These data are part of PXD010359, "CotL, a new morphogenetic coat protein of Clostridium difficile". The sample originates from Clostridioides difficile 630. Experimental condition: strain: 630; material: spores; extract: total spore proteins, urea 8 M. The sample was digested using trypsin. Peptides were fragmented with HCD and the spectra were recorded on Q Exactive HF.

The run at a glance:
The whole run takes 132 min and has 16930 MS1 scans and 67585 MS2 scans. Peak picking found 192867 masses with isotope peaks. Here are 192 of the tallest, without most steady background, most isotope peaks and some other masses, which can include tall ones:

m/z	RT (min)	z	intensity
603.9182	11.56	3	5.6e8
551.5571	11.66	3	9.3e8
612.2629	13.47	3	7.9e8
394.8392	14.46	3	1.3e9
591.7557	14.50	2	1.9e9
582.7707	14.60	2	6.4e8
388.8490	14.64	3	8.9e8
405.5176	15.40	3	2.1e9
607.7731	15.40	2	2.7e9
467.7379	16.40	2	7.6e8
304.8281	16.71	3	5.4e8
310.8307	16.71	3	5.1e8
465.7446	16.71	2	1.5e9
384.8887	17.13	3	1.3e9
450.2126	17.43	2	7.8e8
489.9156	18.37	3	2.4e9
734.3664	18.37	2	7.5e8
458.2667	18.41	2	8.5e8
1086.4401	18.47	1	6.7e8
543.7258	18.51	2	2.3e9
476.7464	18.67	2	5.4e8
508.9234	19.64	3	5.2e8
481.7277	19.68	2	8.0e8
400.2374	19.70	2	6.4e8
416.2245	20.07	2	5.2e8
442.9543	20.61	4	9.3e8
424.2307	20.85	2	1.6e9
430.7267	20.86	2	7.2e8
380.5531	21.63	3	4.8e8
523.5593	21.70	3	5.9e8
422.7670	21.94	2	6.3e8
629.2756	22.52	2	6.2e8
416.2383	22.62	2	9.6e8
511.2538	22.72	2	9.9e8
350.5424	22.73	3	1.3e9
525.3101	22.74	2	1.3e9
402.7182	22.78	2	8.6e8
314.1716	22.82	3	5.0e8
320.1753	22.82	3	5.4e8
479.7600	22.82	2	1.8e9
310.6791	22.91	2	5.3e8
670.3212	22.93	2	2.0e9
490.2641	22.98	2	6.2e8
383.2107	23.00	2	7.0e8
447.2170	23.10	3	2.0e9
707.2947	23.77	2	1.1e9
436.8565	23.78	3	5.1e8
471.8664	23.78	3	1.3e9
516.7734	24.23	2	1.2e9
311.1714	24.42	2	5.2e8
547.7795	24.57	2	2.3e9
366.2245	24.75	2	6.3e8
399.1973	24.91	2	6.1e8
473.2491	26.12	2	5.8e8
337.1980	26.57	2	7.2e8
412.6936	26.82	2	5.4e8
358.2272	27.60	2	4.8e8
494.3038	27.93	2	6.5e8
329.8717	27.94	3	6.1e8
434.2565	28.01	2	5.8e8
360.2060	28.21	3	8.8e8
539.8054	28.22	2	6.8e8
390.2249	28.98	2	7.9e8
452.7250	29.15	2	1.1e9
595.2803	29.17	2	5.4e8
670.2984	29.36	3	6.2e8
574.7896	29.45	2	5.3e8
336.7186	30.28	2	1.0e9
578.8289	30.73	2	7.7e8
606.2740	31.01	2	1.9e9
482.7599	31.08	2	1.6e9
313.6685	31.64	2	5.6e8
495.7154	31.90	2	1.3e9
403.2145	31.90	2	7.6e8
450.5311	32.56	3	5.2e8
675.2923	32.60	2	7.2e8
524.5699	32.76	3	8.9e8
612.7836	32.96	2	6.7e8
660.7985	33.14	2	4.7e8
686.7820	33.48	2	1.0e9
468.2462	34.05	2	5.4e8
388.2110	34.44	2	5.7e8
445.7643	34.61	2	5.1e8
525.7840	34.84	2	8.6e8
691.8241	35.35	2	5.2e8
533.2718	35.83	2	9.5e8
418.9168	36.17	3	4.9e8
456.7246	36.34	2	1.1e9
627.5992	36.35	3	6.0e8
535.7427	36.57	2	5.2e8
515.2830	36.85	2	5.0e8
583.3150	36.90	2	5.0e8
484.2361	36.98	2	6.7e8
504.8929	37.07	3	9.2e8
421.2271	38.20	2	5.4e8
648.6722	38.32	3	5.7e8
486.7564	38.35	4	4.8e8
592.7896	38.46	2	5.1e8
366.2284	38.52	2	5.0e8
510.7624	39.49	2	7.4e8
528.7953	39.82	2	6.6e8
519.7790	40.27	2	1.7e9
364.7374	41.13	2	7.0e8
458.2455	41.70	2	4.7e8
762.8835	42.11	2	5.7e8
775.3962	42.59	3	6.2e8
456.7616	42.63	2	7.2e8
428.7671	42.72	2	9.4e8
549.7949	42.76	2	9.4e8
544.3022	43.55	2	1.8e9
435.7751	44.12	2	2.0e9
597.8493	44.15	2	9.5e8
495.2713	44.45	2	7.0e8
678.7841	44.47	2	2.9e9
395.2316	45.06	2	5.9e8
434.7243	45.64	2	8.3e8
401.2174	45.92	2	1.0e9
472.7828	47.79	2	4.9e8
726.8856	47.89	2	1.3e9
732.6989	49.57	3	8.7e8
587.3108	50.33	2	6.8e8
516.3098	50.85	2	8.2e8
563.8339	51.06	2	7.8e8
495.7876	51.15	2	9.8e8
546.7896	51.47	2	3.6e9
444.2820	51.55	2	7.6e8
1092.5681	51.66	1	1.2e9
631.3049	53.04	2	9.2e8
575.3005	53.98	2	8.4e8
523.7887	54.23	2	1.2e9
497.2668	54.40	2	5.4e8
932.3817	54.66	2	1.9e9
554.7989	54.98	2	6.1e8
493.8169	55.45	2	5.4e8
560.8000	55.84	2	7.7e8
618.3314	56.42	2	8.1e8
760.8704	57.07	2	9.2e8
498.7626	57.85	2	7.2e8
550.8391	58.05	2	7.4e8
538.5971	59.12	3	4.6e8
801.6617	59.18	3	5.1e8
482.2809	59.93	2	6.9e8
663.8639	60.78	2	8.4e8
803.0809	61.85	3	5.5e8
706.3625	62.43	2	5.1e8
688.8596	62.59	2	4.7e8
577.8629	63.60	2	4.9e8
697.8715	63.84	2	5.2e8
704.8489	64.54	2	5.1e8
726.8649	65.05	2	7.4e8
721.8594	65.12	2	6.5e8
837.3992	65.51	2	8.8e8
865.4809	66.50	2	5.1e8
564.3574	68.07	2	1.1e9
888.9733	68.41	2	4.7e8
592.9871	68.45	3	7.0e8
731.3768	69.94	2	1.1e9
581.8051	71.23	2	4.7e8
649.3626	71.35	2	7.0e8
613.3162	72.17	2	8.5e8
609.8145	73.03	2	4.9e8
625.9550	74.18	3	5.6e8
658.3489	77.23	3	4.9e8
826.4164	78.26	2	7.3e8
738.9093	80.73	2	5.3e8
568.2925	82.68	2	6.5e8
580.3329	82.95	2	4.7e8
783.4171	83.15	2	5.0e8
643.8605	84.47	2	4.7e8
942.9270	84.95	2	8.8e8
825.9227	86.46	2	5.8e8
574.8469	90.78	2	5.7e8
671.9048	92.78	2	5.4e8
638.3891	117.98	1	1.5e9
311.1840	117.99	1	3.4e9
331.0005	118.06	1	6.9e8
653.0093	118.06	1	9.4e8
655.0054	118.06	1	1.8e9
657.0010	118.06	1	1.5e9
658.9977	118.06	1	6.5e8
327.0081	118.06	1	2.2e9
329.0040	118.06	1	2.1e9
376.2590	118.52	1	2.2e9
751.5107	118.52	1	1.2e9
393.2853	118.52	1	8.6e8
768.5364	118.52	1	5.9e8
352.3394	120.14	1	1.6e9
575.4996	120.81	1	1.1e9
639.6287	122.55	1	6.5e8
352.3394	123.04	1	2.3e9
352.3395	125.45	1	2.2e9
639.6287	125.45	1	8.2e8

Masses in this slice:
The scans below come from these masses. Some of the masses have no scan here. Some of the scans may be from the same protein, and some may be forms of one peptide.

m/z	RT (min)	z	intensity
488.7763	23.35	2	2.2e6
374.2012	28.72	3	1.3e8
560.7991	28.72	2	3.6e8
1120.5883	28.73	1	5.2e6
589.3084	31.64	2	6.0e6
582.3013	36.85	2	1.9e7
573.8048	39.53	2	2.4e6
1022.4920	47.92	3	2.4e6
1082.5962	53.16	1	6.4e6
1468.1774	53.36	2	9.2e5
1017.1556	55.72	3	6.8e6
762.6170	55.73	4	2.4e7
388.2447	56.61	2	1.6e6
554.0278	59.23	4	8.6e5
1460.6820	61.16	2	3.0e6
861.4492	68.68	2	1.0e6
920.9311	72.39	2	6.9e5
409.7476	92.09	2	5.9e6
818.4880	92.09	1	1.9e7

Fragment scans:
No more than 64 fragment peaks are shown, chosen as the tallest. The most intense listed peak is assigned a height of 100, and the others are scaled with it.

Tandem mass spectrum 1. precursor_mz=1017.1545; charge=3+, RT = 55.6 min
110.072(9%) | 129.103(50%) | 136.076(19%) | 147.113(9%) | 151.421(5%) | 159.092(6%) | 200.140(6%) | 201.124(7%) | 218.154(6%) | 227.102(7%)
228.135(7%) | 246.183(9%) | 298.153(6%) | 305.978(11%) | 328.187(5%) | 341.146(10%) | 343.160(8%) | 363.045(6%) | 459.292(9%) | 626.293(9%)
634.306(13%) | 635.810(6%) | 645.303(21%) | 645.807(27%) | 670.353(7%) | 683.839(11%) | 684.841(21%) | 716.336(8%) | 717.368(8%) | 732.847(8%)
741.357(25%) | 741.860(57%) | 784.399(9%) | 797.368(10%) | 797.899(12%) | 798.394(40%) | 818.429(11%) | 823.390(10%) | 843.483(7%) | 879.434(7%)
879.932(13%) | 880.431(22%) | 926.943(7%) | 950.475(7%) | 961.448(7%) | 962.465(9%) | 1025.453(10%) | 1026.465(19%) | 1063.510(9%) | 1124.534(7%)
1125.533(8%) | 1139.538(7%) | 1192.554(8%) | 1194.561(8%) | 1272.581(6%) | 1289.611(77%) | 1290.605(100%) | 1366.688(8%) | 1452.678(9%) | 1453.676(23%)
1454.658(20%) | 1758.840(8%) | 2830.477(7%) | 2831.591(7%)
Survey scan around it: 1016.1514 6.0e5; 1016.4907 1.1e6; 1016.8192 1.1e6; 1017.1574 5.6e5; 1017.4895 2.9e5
Shortlist:
#1 KWSEEHKDVQVDIYPENMTEENVVK selected as M+3 [near certain]
Explained peaks: imm. H 110.072, y1-18 129.103, imm. Y 136.076, y1 147.113, imm. W 159.092, y2 246.183, b2-17 298.153, internal VDI 328.187, internal PEN 341.146, internal DVQ 343.160, y4 459.292, b10(2+) 634.306, y11(2+) 645.303, y11(2+) iso1 645.807, b11(2+) 683.839, y6 717.368, b12-17(2+) 732.847, b12(2+) 741.357, b12(2+) iso1 741.860, b6 797.368, b13(2+) 797.899, y7 818.429, b14(2+) 879.434, b14(2+) iso1 879.932, b14(2+) iso2 880.431, y9 1063.510, y19(2+) 1125.533, b9 1139.538, y10 1192.554, y11-17 1272.581, y11 1289.611, y11 iso1 1290.605, b11 1366.688, y12 1452.678, y12 iso1 1453.676

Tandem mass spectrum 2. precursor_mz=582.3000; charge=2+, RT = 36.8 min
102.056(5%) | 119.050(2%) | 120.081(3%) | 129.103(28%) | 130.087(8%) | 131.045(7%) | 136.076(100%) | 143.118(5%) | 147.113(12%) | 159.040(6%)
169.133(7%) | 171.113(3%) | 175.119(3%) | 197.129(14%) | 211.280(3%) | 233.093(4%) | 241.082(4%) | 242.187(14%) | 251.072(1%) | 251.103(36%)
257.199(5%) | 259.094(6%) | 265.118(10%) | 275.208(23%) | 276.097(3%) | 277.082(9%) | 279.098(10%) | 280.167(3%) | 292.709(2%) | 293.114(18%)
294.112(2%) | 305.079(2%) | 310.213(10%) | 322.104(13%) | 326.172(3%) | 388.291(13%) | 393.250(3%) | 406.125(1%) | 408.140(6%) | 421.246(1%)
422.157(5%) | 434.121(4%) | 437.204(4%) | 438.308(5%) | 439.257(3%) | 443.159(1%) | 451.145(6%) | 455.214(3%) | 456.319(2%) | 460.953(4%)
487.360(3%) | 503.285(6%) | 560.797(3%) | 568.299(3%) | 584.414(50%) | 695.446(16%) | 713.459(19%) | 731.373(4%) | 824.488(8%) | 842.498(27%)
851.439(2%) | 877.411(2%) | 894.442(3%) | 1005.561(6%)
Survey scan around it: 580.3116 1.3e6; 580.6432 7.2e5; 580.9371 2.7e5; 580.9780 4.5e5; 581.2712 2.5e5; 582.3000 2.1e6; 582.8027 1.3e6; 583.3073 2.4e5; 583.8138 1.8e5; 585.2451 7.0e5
Shortlist:
#1 [Carbamyl]-DYEEPVIKK [very likely]
Explained peaks: imm. E 102.056, y1-18 129.103, y1-17 130.087, a1 131.045, imm. Y 136.076, y1 147.113, b1 159.040, internal PV-28 169.133, internal PV 197.129, internal EE-18 241.082, internal IK 242.187, y2-18 257.199, internal EE 259.094, internal YE-28 265.118, y2 275.208, y5(2+) 292.709, internal YE 293.114, a2 294.112, internal PVI 310.213, b2 322.104, internal EPV 326.172, y3 388.291, internal YEE 422.157, internal PVIK 438.308, internal EPVI 439.257, b3 451.145, internal EEPV 455.214, y4 487.360, y8(2+) 503.285, y5 584.414, y6-18 695.446, y6 713.459, y7-18 824.488, y7 842.498, y8 1005.561

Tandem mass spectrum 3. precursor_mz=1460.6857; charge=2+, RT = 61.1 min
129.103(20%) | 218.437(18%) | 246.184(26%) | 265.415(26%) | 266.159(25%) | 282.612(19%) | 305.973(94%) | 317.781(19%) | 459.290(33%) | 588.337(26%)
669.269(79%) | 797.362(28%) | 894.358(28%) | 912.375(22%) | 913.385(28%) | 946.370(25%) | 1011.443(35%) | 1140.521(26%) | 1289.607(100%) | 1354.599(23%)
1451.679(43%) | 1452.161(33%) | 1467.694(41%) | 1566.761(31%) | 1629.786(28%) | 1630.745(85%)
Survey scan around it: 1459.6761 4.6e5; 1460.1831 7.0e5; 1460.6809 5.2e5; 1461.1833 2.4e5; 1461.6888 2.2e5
Shortlist:
#1 WSEEHKDVQ[Deamidated]VDIYPENMTEENVVK selected as M+1 [likely]
#2 WSEEHKDVQVDIYPENMTEENVVK selected as M+2 [long shot]
Deamidation and a 13C precursor both add about 1 Da.
Explained peaks (best match): y1-18 129.103, y2 246.184, y4 459.290, y5 588.337, b5 669.269, b6 797.362, b7-18 894.358, b7 912.375, b7 iso1 913.385, b8 1011.443, y11 1289.607, b11 1354.599, parent-17(2+) 1451.679, b12 1467.694, b13 1630.745

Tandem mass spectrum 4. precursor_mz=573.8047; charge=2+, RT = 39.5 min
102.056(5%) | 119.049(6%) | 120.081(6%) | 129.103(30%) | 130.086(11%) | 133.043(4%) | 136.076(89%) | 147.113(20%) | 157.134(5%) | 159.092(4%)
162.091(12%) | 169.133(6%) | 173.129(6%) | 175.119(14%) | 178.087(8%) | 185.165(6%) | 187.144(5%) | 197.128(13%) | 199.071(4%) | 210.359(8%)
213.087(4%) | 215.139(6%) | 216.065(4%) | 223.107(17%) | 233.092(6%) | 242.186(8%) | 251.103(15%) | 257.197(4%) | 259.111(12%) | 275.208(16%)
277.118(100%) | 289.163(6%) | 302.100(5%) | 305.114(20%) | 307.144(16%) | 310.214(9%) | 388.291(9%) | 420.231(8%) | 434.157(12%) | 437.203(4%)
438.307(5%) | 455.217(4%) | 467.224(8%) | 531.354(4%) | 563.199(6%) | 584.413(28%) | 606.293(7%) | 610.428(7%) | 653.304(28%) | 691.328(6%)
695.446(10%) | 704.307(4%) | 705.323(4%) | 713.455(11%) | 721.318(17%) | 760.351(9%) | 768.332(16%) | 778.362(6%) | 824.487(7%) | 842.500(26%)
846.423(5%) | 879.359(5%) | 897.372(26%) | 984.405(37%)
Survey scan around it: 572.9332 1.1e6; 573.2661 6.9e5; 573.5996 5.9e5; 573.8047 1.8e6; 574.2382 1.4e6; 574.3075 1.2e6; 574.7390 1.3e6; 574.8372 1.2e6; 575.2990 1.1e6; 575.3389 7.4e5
Against scan 2, this peptide measures about 16.99 Da lighter. The peaks in common include that scan's y1, y2, y3, y5, y6 and y7. Moved by the same mass: scan 2's b2 to 305.114, b3 to 434.157.
Shortlist:
#1 [Delta:H(2)C(2)]-DYEEPVIKK [likely]
Explained peaks: imm. E 102.056, y1-18 129.103, y1-17 130.086, imm. Y 136.076, y1 147.113, internal PV-28 169.133, internal PV 197.128, internal IK 242.186, y2-18 257.197, y2 275.208, a2 277.118, b2 305.114, internal PVI 310.214, y3 388.291, b3 434.157, internal PVIK 438.307, internal EEPV 455.217, b4 563.199, y5 584.413, y6-18 695.446, y6 713.455, y7-18 824.487, y7 842.500

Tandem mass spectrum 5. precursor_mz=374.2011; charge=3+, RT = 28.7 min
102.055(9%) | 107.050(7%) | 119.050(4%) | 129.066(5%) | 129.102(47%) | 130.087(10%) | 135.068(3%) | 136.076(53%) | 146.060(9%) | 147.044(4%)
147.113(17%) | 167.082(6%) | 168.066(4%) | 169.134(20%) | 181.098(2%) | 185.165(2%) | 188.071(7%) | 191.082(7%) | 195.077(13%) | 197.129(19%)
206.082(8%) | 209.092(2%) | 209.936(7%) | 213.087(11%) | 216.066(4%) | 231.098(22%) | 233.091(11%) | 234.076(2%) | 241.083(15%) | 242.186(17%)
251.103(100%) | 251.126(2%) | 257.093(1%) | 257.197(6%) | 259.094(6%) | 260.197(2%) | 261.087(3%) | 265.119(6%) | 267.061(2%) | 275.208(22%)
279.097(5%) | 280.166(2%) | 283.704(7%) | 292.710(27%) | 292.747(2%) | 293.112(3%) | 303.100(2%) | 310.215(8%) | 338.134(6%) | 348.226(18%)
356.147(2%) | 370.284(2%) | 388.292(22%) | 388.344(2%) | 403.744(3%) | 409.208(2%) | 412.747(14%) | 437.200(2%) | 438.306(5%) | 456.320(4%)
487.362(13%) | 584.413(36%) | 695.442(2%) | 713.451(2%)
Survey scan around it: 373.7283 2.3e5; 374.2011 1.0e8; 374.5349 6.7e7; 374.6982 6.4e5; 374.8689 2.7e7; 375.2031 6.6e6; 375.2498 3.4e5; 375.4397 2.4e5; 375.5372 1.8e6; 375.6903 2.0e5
Compared with scan 2, this peptide measures about 43.00 Da lighter. The peaks in common include scan 2's y1, y2, y3, y4, y5, y5(2+) and y6. Shifted by that mass: scan 2's b2 to 279.097.
Shortlist:
#1 DYEEPVIKK [near certain]
Explained peaks: imm. E 102.055, y1-18 129.102, y1-17 130.087, imm. Y 136.076, y1 147.113, internal PV-28 169.134, internal PV 197.129, internal EE-28 231.098, internal EE-18 241.083, internal IK 242.186, a2 251.103, y2-18 257.197, internal EE 259.094, b2-18 261.087, internal YE-28 265.119, y2 275.208, b2 279.097, y5(2+) 292.710, internal YE 293.112, internal PVI 310.215, internal EEP-18 338.134, y6-18(2+) 348.226, internal EEP 356.147, y3-18 370.284, y3 388.292, y7-18(2+) 412.747, internal PVIK 438.306, y4 487.362, y5 584.413, y6-18 695.442, y6 713.451

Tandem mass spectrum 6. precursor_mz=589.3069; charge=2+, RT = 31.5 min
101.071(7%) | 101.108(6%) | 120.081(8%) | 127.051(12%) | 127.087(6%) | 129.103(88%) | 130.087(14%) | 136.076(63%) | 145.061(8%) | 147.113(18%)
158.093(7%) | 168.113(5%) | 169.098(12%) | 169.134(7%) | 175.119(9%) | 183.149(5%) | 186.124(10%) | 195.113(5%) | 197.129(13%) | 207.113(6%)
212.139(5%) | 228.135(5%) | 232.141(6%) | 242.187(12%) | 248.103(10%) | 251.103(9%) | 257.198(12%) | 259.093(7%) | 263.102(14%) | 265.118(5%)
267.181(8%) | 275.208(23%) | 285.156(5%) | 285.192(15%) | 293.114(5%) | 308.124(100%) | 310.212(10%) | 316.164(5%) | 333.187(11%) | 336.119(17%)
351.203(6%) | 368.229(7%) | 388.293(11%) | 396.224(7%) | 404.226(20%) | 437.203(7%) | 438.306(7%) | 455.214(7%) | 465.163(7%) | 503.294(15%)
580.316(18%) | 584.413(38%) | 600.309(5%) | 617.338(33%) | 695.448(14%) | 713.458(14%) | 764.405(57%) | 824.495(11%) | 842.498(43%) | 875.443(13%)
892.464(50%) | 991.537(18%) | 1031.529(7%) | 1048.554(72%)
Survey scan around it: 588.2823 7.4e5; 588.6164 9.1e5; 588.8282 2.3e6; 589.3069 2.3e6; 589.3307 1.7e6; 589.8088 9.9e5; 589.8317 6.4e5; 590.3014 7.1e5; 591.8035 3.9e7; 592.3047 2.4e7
Relative to scan 5, this peptide measures about 57.02 Da heavier. Recurring here: that scan's y1, y2, y3, y5 and y6. Moved by the same mass: scan 5's b2 to 336.119.
Shortlist:
#1 [Carbamidomethyl]-DYEEPVIKK [toss-up]
#2 D[Carbamidomethyl]YEEPVIKK [long shot]
Same sequence; the site is what is uncertain.
Explained peaks (best match): imm. K 101.108, y1-18 129.103, y1-17 130.087, imm. Y 136.076, a1 145.061, y1 147.113, y2-18 257.198, y2 275.208, a2 308.124, internal PVI 310.212, b2 336.119, y3 388.293, internal PVIK 438.306, internal EEPV 455.214, b3 465.163, y5 584.413, y6-18 695.448, y6 713.458, y7-18 824.495, y7 842.498

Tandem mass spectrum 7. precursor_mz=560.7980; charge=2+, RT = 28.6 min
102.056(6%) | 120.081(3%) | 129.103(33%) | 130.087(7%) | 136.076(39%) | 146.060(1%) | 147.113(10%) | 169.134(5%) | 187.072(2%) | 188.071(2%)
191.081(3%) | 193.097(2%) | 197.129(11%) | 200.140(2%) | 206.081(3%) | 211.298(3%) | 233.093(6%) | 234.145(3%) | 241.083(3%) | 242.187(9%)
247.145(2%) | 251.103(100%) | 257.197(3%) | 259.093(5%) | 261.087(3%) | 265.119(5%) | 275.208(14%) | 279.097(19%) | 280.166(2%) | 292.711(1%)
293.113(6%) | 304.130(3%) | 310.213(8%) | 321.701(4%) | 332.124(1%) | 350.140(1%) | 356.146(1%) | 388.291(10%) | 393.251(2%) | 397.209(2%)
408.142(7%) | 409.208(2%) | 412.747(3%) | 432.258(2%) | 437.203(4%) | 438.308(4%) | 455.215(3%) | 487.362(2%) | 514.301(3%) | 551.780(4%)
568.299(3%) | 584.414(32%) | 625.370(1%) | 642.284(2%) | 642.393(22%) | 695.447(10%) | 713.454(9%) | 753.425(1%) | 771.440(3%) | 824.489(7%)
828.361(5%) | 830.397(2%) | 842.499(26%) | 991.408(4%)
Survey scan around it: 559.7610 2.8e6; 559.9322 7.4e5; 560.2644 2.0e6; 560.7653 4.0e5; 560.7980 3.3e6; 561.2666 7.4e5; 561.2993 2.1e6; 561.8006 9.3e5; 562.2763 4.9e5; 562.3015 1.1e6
Same neutral mass as scan 5, in a different charge state and at about the same time. The peaks in common include scan 5's b2, y1, y2, y3, y4, y5, y5(2+) and y6.
Shortlist:
#1 DYEEPVIKK [near certain]
Explained peaks: imm. E 102.056, y1-18 129.103, y1-17 130.087, imm. Y 136.076, y1 147.113, internal PV-28 169.134, internal PV 197.129, internal EE-18 241.083, internal IK 242.187, a2 251.103, y2-18 257.197, internal EE 259.093, b2-18 261.087, internal YE-28 265.119, y2 275.208, b2 279.097, y5(2+) 292.711, internal YE 293.113, internal PVI 310.213, internal EEP 356.146, y3 388.291, b3 408.142, y7-18(2+) 412.747, internal PVIK 438.308, internal EEPV 455.215, y4 487.362, y5 584.414, y6-18 695.447, y6 713.454, y7-18 824.489, y7 842.499

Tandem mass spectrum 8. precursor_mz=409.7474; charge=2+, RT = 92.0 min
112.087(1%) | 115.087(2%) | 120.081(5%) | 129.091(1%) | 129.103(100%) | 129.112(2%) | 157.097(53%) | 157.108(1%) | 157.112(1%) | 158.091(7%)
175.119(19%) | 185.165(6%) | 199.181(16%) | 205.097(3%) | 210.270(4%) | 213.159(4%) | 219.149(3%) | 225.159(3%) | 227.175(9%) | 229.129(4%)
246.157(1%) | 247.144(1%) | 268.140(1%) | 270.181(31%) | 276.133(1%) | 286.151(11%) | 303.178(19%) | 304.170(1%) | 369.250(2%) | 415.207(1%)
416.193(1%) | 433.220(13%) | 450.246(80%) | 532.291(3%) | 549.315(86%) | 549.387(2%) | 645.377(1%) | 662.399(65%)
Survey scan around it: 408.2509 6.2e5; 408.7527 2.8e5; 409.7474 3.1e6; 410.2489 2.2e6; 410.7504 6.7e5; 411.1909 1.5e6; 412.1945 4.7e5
Shortlist:
#1 [Carbamyl]-ILVFGAR [very likely]
Explained peaks: imm. R-17 112.087, imm. F 120.081, a1 129.103, imm. R 129.112, b1 157.097, y1-18 157.108, y1-17 158.091, y1 175.119, internal LV-28 185.165, internal FG 205.097, internal LV 213.159, internal VF-28 219.149, y2-17 229.129, y2 246.157, internal VF 247.144, b2 270.181, internal FGA 276.133, y3-17 286.151, y3 303.178, b3 369.250, y4-17 433.220, y4 450.246, y5-17 532.291, y5 549.315, y6-17 645.377, y6 662.399

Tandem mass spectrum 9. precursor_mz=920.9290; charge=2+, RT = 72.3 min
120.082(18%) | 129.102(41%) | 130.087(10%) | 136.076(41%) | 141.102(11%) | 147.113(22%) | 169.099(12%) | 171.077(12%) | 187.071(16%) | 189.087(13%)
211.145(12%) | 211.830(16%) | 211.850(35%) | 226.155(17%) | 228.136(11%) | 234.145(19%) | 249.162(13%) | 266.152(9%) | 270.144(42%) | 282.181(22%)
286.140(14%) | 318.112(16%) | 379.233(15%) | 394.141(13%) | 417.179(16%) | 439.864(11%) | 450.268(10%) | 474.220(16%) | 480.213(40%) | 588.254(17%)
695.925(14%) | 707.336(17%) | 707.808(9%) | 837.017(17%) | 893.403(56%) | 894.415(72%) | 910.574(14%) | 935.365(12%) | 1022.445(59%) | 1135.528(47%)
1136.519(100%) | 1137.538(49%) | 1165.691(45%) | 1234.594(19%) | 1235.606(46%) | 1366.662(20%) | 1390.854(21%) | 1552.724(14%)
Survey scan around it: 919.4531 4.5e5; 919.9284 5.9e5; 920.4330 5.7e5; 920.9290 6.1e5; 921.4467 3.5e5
Shortlist:
#1 TSVGEMVIEGENLDMSK selected as M+2 [near certain]
Explained peaks: y1-18 129.102, y1-17 130.087, y1 147.113, b2-18 171.077, b2 189.087, y2 234.145, b3-18 270.144, internal VGE 286.140, internal GEM 318.112, internal VGEM 417.179, b5 474.220, y4 480.213, y6 707.336, y8 893.403, y9 1022.445, y10 1135.528, y11 1234.594, y11 iso1 1235.606

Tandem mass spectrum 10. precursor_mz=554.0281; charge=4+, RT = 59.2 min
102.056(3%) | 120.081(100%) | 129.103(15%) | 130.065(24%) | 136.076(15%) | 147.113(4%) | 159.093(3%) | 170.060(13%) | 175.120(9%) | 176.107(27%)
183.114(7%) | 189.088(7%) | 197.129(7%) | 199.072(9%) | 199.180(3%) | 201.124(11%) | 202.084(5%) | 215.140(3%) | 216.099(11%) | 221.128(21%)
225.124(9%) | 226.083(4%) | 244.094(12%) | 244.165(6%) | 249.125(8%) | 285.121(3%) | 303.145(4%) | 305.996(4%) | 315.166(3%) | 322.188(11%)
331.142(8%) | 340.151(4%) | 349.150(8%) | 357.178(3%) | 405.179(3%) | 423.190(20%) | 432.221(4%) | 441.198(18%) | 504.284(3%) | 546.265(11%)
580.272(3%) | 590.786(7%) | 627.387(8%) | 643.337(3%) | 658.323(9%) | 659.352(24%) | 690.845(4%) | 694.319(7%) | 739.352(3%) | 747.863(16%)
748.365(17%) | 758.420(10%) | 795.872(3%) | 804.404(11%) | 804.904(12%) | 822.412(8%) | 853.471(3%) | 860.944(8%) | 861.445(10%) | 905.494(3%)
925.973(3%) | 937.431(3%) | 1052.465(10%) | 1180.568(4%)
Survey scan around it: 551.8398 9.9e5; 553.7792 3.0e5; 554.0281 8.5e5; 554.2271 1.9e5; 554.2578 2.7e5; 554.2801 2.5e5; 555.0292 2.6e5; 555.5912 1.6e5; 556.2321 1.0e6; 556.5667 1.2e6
Shortlist: no reliable match

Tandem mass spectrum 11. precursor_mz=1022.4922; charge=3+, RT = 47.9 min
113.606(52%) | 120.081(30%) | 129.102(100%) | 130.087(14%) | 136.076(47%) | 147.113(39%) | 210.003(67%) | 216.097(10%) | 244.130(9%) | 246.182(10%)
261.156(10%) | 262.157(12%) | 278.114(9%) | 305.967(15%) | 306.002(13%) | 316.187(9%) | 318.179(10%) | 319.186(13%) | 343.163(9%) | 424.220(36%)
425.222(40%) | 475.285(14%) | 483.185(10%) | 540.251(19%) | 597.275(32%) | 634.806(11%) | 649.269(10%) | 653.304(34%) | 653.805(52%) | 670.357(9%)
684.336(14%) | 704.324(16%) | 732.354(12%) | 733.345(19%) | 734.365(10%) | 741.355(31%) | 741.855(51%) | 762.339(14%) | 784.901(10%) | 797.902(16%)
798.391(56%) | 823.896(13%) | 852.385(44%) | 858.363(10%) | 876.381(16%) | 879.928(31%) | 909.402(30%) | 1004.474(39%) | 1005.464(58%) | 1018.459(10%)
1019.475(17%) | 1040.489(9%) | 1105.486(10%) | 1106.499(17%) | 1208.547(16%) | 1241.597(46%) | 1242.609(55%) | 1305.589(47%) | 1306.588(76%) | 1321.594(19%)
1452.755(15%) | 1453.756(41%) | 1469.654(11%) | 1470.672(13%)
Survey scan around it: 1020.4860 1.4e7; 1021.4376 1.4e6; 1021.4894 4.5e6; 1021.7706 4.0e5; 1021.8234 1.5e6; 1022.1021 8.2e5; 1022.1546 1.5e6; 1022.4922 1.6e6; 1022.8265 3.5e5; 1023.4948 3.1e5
Shortlist:
#1 KWSEEHKDVQ[Deamidated]VDIYPENM[Oxidation]TEENVVK selected as M+2 [likely]
#2 KWSEEHKDVQVDIYPENM[Oxidation]TEENVVK selected as M+3 [long shot]
Deamidation and a 13C precursor both add about 1 Da.
Explained peaks (best match): y1-18 129.102, y1-17 130.087, imm. Y 136.076, y1 147.113, y2 246.182, internal ENV 343.163, internal SEEH 483.185, y9(2+) 540.251, b10(2+) 634.806, y11(2+) 653.304, y11(2+) iso1 653.805, b11(2+) 684.336, b12-17(2+) 733.345, b12(2+) 741.855, b13(2+) 798.391, b14(2+) 879.928, b8 1040.489, y10 1208.547, y11-64 1241.597, y11-64 iso1 1242.609, y11 1305.589, y11 iso1 1306.588

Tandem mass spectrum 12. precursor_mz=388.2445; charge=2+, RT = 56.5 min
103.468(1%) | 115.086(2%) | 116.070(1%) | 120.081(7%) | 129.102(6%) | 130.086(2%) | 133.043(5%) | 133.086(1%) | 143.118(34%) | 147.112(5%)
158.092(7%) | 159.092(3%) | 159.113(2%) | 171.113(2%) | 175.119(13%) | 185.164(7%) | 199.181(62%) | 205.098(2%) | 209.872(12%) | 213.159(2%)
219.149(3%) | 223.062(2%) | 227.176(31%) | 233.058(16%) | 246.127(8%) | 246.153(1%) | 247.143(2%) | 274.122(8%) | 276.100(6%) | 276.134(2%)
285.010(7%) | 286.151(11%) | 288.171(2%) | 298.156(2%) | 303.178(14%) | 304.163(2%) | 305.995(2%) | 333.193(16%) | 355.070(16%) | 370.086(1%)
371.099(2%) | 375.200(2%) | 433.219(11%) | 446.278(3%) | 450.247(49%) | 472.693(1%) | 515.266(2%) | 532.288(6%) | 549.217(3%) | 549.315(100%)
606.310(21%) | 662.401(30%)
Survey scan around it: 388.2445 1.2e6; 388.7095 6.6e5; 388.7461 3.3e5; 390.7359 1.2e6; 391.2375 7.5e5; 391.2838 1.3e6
Compared with scan 8, this peptide measures about 43.01 Da lighter. The peaks in common include that scan's y1, y2, y3, y4, y5 and y6. Moved by the same mass: scan 8's b2 to 227.176.
Shortlist:
#1 ILVFGAR [near certain]
Explained peaks: imm. F 120.081, y1-17 158.092, y1 175.119, internal LV-28 185.164, a2 199.181, internal FG 205.098, internal LV 213.159, internal VF-28 219.149, b2 227.176, y2 246.153, internal VF 247.143, internal FGA 276.134, y3-17 286.151, y3 303.178, internal VFG 304.163, internal VFGA 375.200, y4-17 433.219, y4 450.247, y5-17 532.288, y5 549.315, y6 662.401

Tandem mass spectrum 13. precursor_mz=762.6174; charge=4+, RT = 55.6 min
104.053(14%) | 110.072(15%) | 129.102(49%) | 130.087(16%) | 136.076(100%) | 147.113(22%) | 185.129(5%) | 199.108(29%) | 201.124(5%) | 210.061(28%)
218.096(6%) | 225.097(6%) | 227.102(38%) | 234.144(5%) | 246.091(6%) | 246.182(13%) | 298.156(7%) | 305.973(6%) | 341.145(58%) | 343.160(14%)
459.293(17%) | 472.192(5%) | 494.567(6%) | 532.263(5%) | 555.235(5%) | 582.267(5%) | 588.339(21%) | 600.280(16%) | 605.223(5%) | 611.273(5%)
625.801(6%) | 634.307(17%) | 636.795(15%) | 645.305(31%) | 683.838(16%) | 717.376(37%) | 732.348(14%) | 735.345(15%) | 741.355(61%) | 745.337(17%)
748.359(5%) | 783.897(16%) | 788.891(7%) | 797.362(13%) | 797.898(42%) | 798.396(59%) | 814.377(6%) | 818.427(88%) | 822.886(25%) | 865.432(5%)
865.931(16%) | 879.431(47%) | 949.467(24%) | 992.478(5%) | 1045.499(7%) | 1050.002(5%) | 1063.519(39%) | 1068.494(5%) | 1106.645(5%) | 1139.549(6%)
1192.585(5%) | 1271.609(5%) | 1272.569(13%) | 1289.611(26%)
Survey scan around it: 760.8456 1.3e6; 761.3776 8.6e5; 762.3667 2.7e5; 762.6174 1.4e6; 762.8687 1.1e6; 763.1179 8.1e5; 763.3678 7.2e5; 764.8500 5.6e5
Shortlist:
#1 KWSEEHKDVQVDIYPENMTEENVVK selected as M+1 [near certain]
Explained peaks: imm. M 104.053, imm. H 110.072, y1-18 129.102, y1-17 130.087, imm. Y 136.076, y1 147.113, internal PE-28 199.108, internal NM-28 218.096, internal PE 227.102, internal NM 246.091, y2 246.182, b2-17 298.156, internal PEN 341.145, internal DVQ 343.160, y4 459.293, b12(3+) 494.567, y9(2+) 532.263, y5 588.339, b10-17(2+) 625.801, b10(2+) 634.307, y11-17(2+) 636.795, y11(2+) 645.305, b11(2+) 683.838, y6 717.376, b12-18(2+) 732.348, b12(2+) 741.355, b13-18(2+) 788.891, b6 797.362, b13(2+) 797.898, b13(2+) iso1 798.396, y7 818.427, b14(2+) 879.431, y8 949.467, b16(2+) 992.478, y9-18 1045.499, y9 1063.519, b9 1139.549, y11-18 1271.609, y11-17 1272.569, y11 1289.611

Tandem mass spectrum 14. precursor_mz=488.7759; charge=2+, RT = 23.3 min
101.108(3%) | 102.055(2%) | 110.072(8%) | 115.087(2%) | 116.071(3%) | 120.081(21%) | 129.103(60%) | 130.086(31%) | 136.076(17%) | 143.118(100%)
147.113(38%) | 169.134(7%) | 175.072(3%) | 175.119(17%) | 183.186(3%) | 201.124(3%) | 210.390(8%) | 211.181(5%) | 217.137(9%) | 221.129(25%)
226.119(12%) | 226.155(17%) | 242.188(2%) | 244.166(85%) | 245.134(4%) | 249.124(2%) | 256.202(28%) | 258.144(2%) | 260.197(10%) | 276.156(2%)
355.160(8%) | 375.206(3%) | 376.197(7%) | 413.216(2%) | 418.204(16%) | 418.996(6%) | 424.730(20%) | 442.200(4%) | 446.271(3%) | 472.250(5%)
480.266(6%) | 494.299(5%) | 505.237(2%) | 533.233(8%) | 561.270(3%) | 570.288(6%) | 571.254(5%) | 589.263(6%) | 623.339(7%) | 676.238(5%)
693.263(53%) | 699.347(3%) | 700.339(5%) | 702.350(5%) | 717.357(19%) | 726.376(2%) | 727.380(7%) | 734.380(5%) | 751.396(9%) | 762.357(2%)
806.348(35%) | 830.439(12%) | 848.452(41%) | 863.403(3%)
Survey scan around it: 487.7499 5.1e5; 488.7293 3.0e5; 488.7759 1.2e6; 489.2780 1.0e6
Shortlist:
#1 KPQESFLK [near certain]
Explained peaks: a1 101.108, imm. E 102.055, imm. F 120.081, y1-18 129.103, y1-17 130.086, y1 147.113, b2 226.155, y2-18 242.188, y2 260.197, internal PQE 355.160, y7(2+) 424.730, parent-17(2+) 480.266, y4 494.299, b5 570.288, internal PQESF 589.263, y5 623.339, b6-18 699.347, internal PQESFL 702.350, b6 717.357, y6 751.396, b7 830.439, y7 848.452

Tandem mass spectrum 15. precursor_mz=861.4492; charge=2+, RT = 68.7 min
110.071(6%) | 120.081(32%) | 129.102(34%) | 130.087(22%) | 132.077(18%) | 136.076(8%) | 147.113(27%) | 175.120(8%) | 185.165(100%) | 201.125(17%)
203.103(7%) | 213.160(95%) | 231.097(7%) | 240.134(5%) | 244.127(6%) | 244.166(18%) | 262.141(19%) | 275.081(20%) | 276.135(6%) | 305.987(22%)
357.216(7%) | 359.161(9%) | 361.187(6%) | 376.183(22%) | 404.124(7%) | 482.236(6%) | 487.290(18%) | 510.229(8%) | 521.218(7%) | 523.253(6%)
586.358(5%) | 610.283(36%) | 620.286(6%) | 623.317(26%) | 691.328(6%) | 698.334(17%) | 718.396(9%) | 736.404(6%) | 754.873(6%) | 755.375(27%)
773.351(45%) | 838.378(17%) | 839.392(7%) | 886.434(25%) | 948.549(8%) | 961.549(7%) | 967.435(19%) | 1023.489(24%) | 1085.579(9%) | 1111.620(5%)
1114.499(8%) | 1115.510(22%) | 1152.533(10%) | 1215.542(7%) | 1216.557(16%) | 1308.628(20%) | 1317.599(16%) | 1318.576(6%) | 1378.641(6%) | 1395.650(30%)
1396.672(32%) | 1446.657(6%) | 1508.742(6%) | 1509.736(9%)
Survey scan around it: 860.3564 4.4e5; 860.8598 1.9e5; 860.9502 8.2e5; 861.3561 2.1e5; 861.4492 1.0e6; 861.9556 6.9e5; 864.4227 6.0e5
Shortlist:
#1 LVISGVEHIYSFNDK selected as M+1 [near certain]
Explained peaks: imm. H 110.071, imm. F 120.081, y1-18 129.102, y1-17 130.087, imm. Y 136.076, y1 147.113, a2 185.165, internal IS 201.125, b2 213.160, y2-18 244.127, y2 262.141, internal VISG 357.216, y3-17 359.161, y3 376.183, y4 523.253, y5 610.283, y12(2+) 698.334, y13(2+) 754.873, y13(2+) iso1 755.375, y6 773.351, y7 886.434, b9 948.549, y8 1023.489, b10 1111.620, y9 1152.533, y11 1308.628, y12-17 1378.641, y12 1395.650, y13 1508.742, y13 iso1 1509.736

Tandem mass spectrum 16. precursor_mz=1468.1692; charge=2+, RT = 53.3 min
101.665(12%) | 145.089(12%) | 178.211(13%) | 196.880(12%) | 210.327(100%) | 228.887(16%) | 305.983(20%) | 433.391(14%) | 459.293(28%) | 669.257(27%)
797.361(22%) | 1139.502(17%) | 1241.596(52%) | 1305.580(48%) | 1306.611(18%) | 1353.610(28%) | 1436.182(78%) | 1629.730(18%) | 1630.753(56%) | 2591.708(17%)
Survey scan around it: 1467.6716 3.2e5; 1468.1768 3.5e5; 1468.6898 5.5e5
Shortlist:
#1 WSEEHKDVQVDIYPENM[Oxidation]TEENVVK selected as M+1 [very likely]
Explained peaks: y4 459.293, b5 669.257, b6 797.361, b9 1139.502, y11-64 1241.596, y11 1305.580, b11 1353.610, b13 1629.730

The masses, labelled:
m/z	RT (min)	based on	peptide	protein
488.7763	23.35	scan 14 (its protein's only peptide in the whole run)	KPQESFLK	Spore protein (Q180Z2) (rests on one peptide)
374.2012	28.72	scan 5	DYEEPVIKK	ldhA
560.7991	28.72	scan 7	DYEEPVIKK	ldhA
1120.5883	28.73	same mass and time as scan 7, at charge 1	DYEEPVIKK	ldhA
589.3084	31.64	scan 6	[Carbamidomethyl]-DYEEPVIKK (uncertain)	ldhA, if the peptide is right
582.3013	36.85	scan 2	[Carbamyl]-DYEEPVIKK	ldhA
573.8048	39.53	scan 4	[Delta:H(2)C(2)]-DYEEPVIKK (uncertain)	ldhA, if the peptide is right
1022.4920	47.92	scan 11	KWSEEHKDVQ[Deamidated]VDIYPENM[Oxidation]TEENVVK selected as M+2 (uncertain)	ldhA
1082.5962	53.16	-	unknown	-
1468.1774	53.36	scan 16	WSEEHKDVQVDIYPENM[Oxidation]TEENVVK selected as M+1	ldhA
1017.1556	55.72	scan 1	KWSEEHKDVQVDIYPENMTEENVVK selected as M+3	ldhA
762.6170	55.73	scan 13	KWSEEHKDVQVDIYPENMTEENVVK selected as M+1	ldhA
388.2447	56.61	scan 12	ILVFGAR	ldhA
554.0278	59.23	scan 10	unknown	-
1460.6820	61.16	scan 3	WSEEHKDVQ[Deamidated]VDIYPENMTEENVVK selected as M+1 (uncertain)	ldhA
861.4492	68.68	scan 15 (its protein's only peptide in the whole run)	LVISGVEHIYSFNDK selected as M+1	Spore protein (Q180Z2) (rests on one peptide)
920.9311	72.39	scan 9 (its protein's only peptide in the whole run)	TSVGEMVIEGENLDMSK selected as M+2	Spore protein (Q180Z2) (rests on one peptide)
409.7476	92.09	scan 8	[Carbamyl]-ILVFGAR	ldhA
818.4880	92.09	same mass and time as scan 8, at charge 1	[Carbamyl]-ILVFGAR	ldhA

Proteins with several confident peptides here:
- Scans 1, 2, 3, 5, 7, 8, 11, 12, 13 and 16: 4 peptides of D-2-hydroxyacid dehydrogenase (NAD(+)) (ldhA, Q5U922). These scans cover residues 3-42 of its 332 residues. Scans 4 and 6 may belong here too.
- Scans 9, 14 and 15: 3 peptides of Spore protein (CD630_34940, Q180Z2). These scans cover residues 13-27, 33-49 and 73-80 of its 84 residues.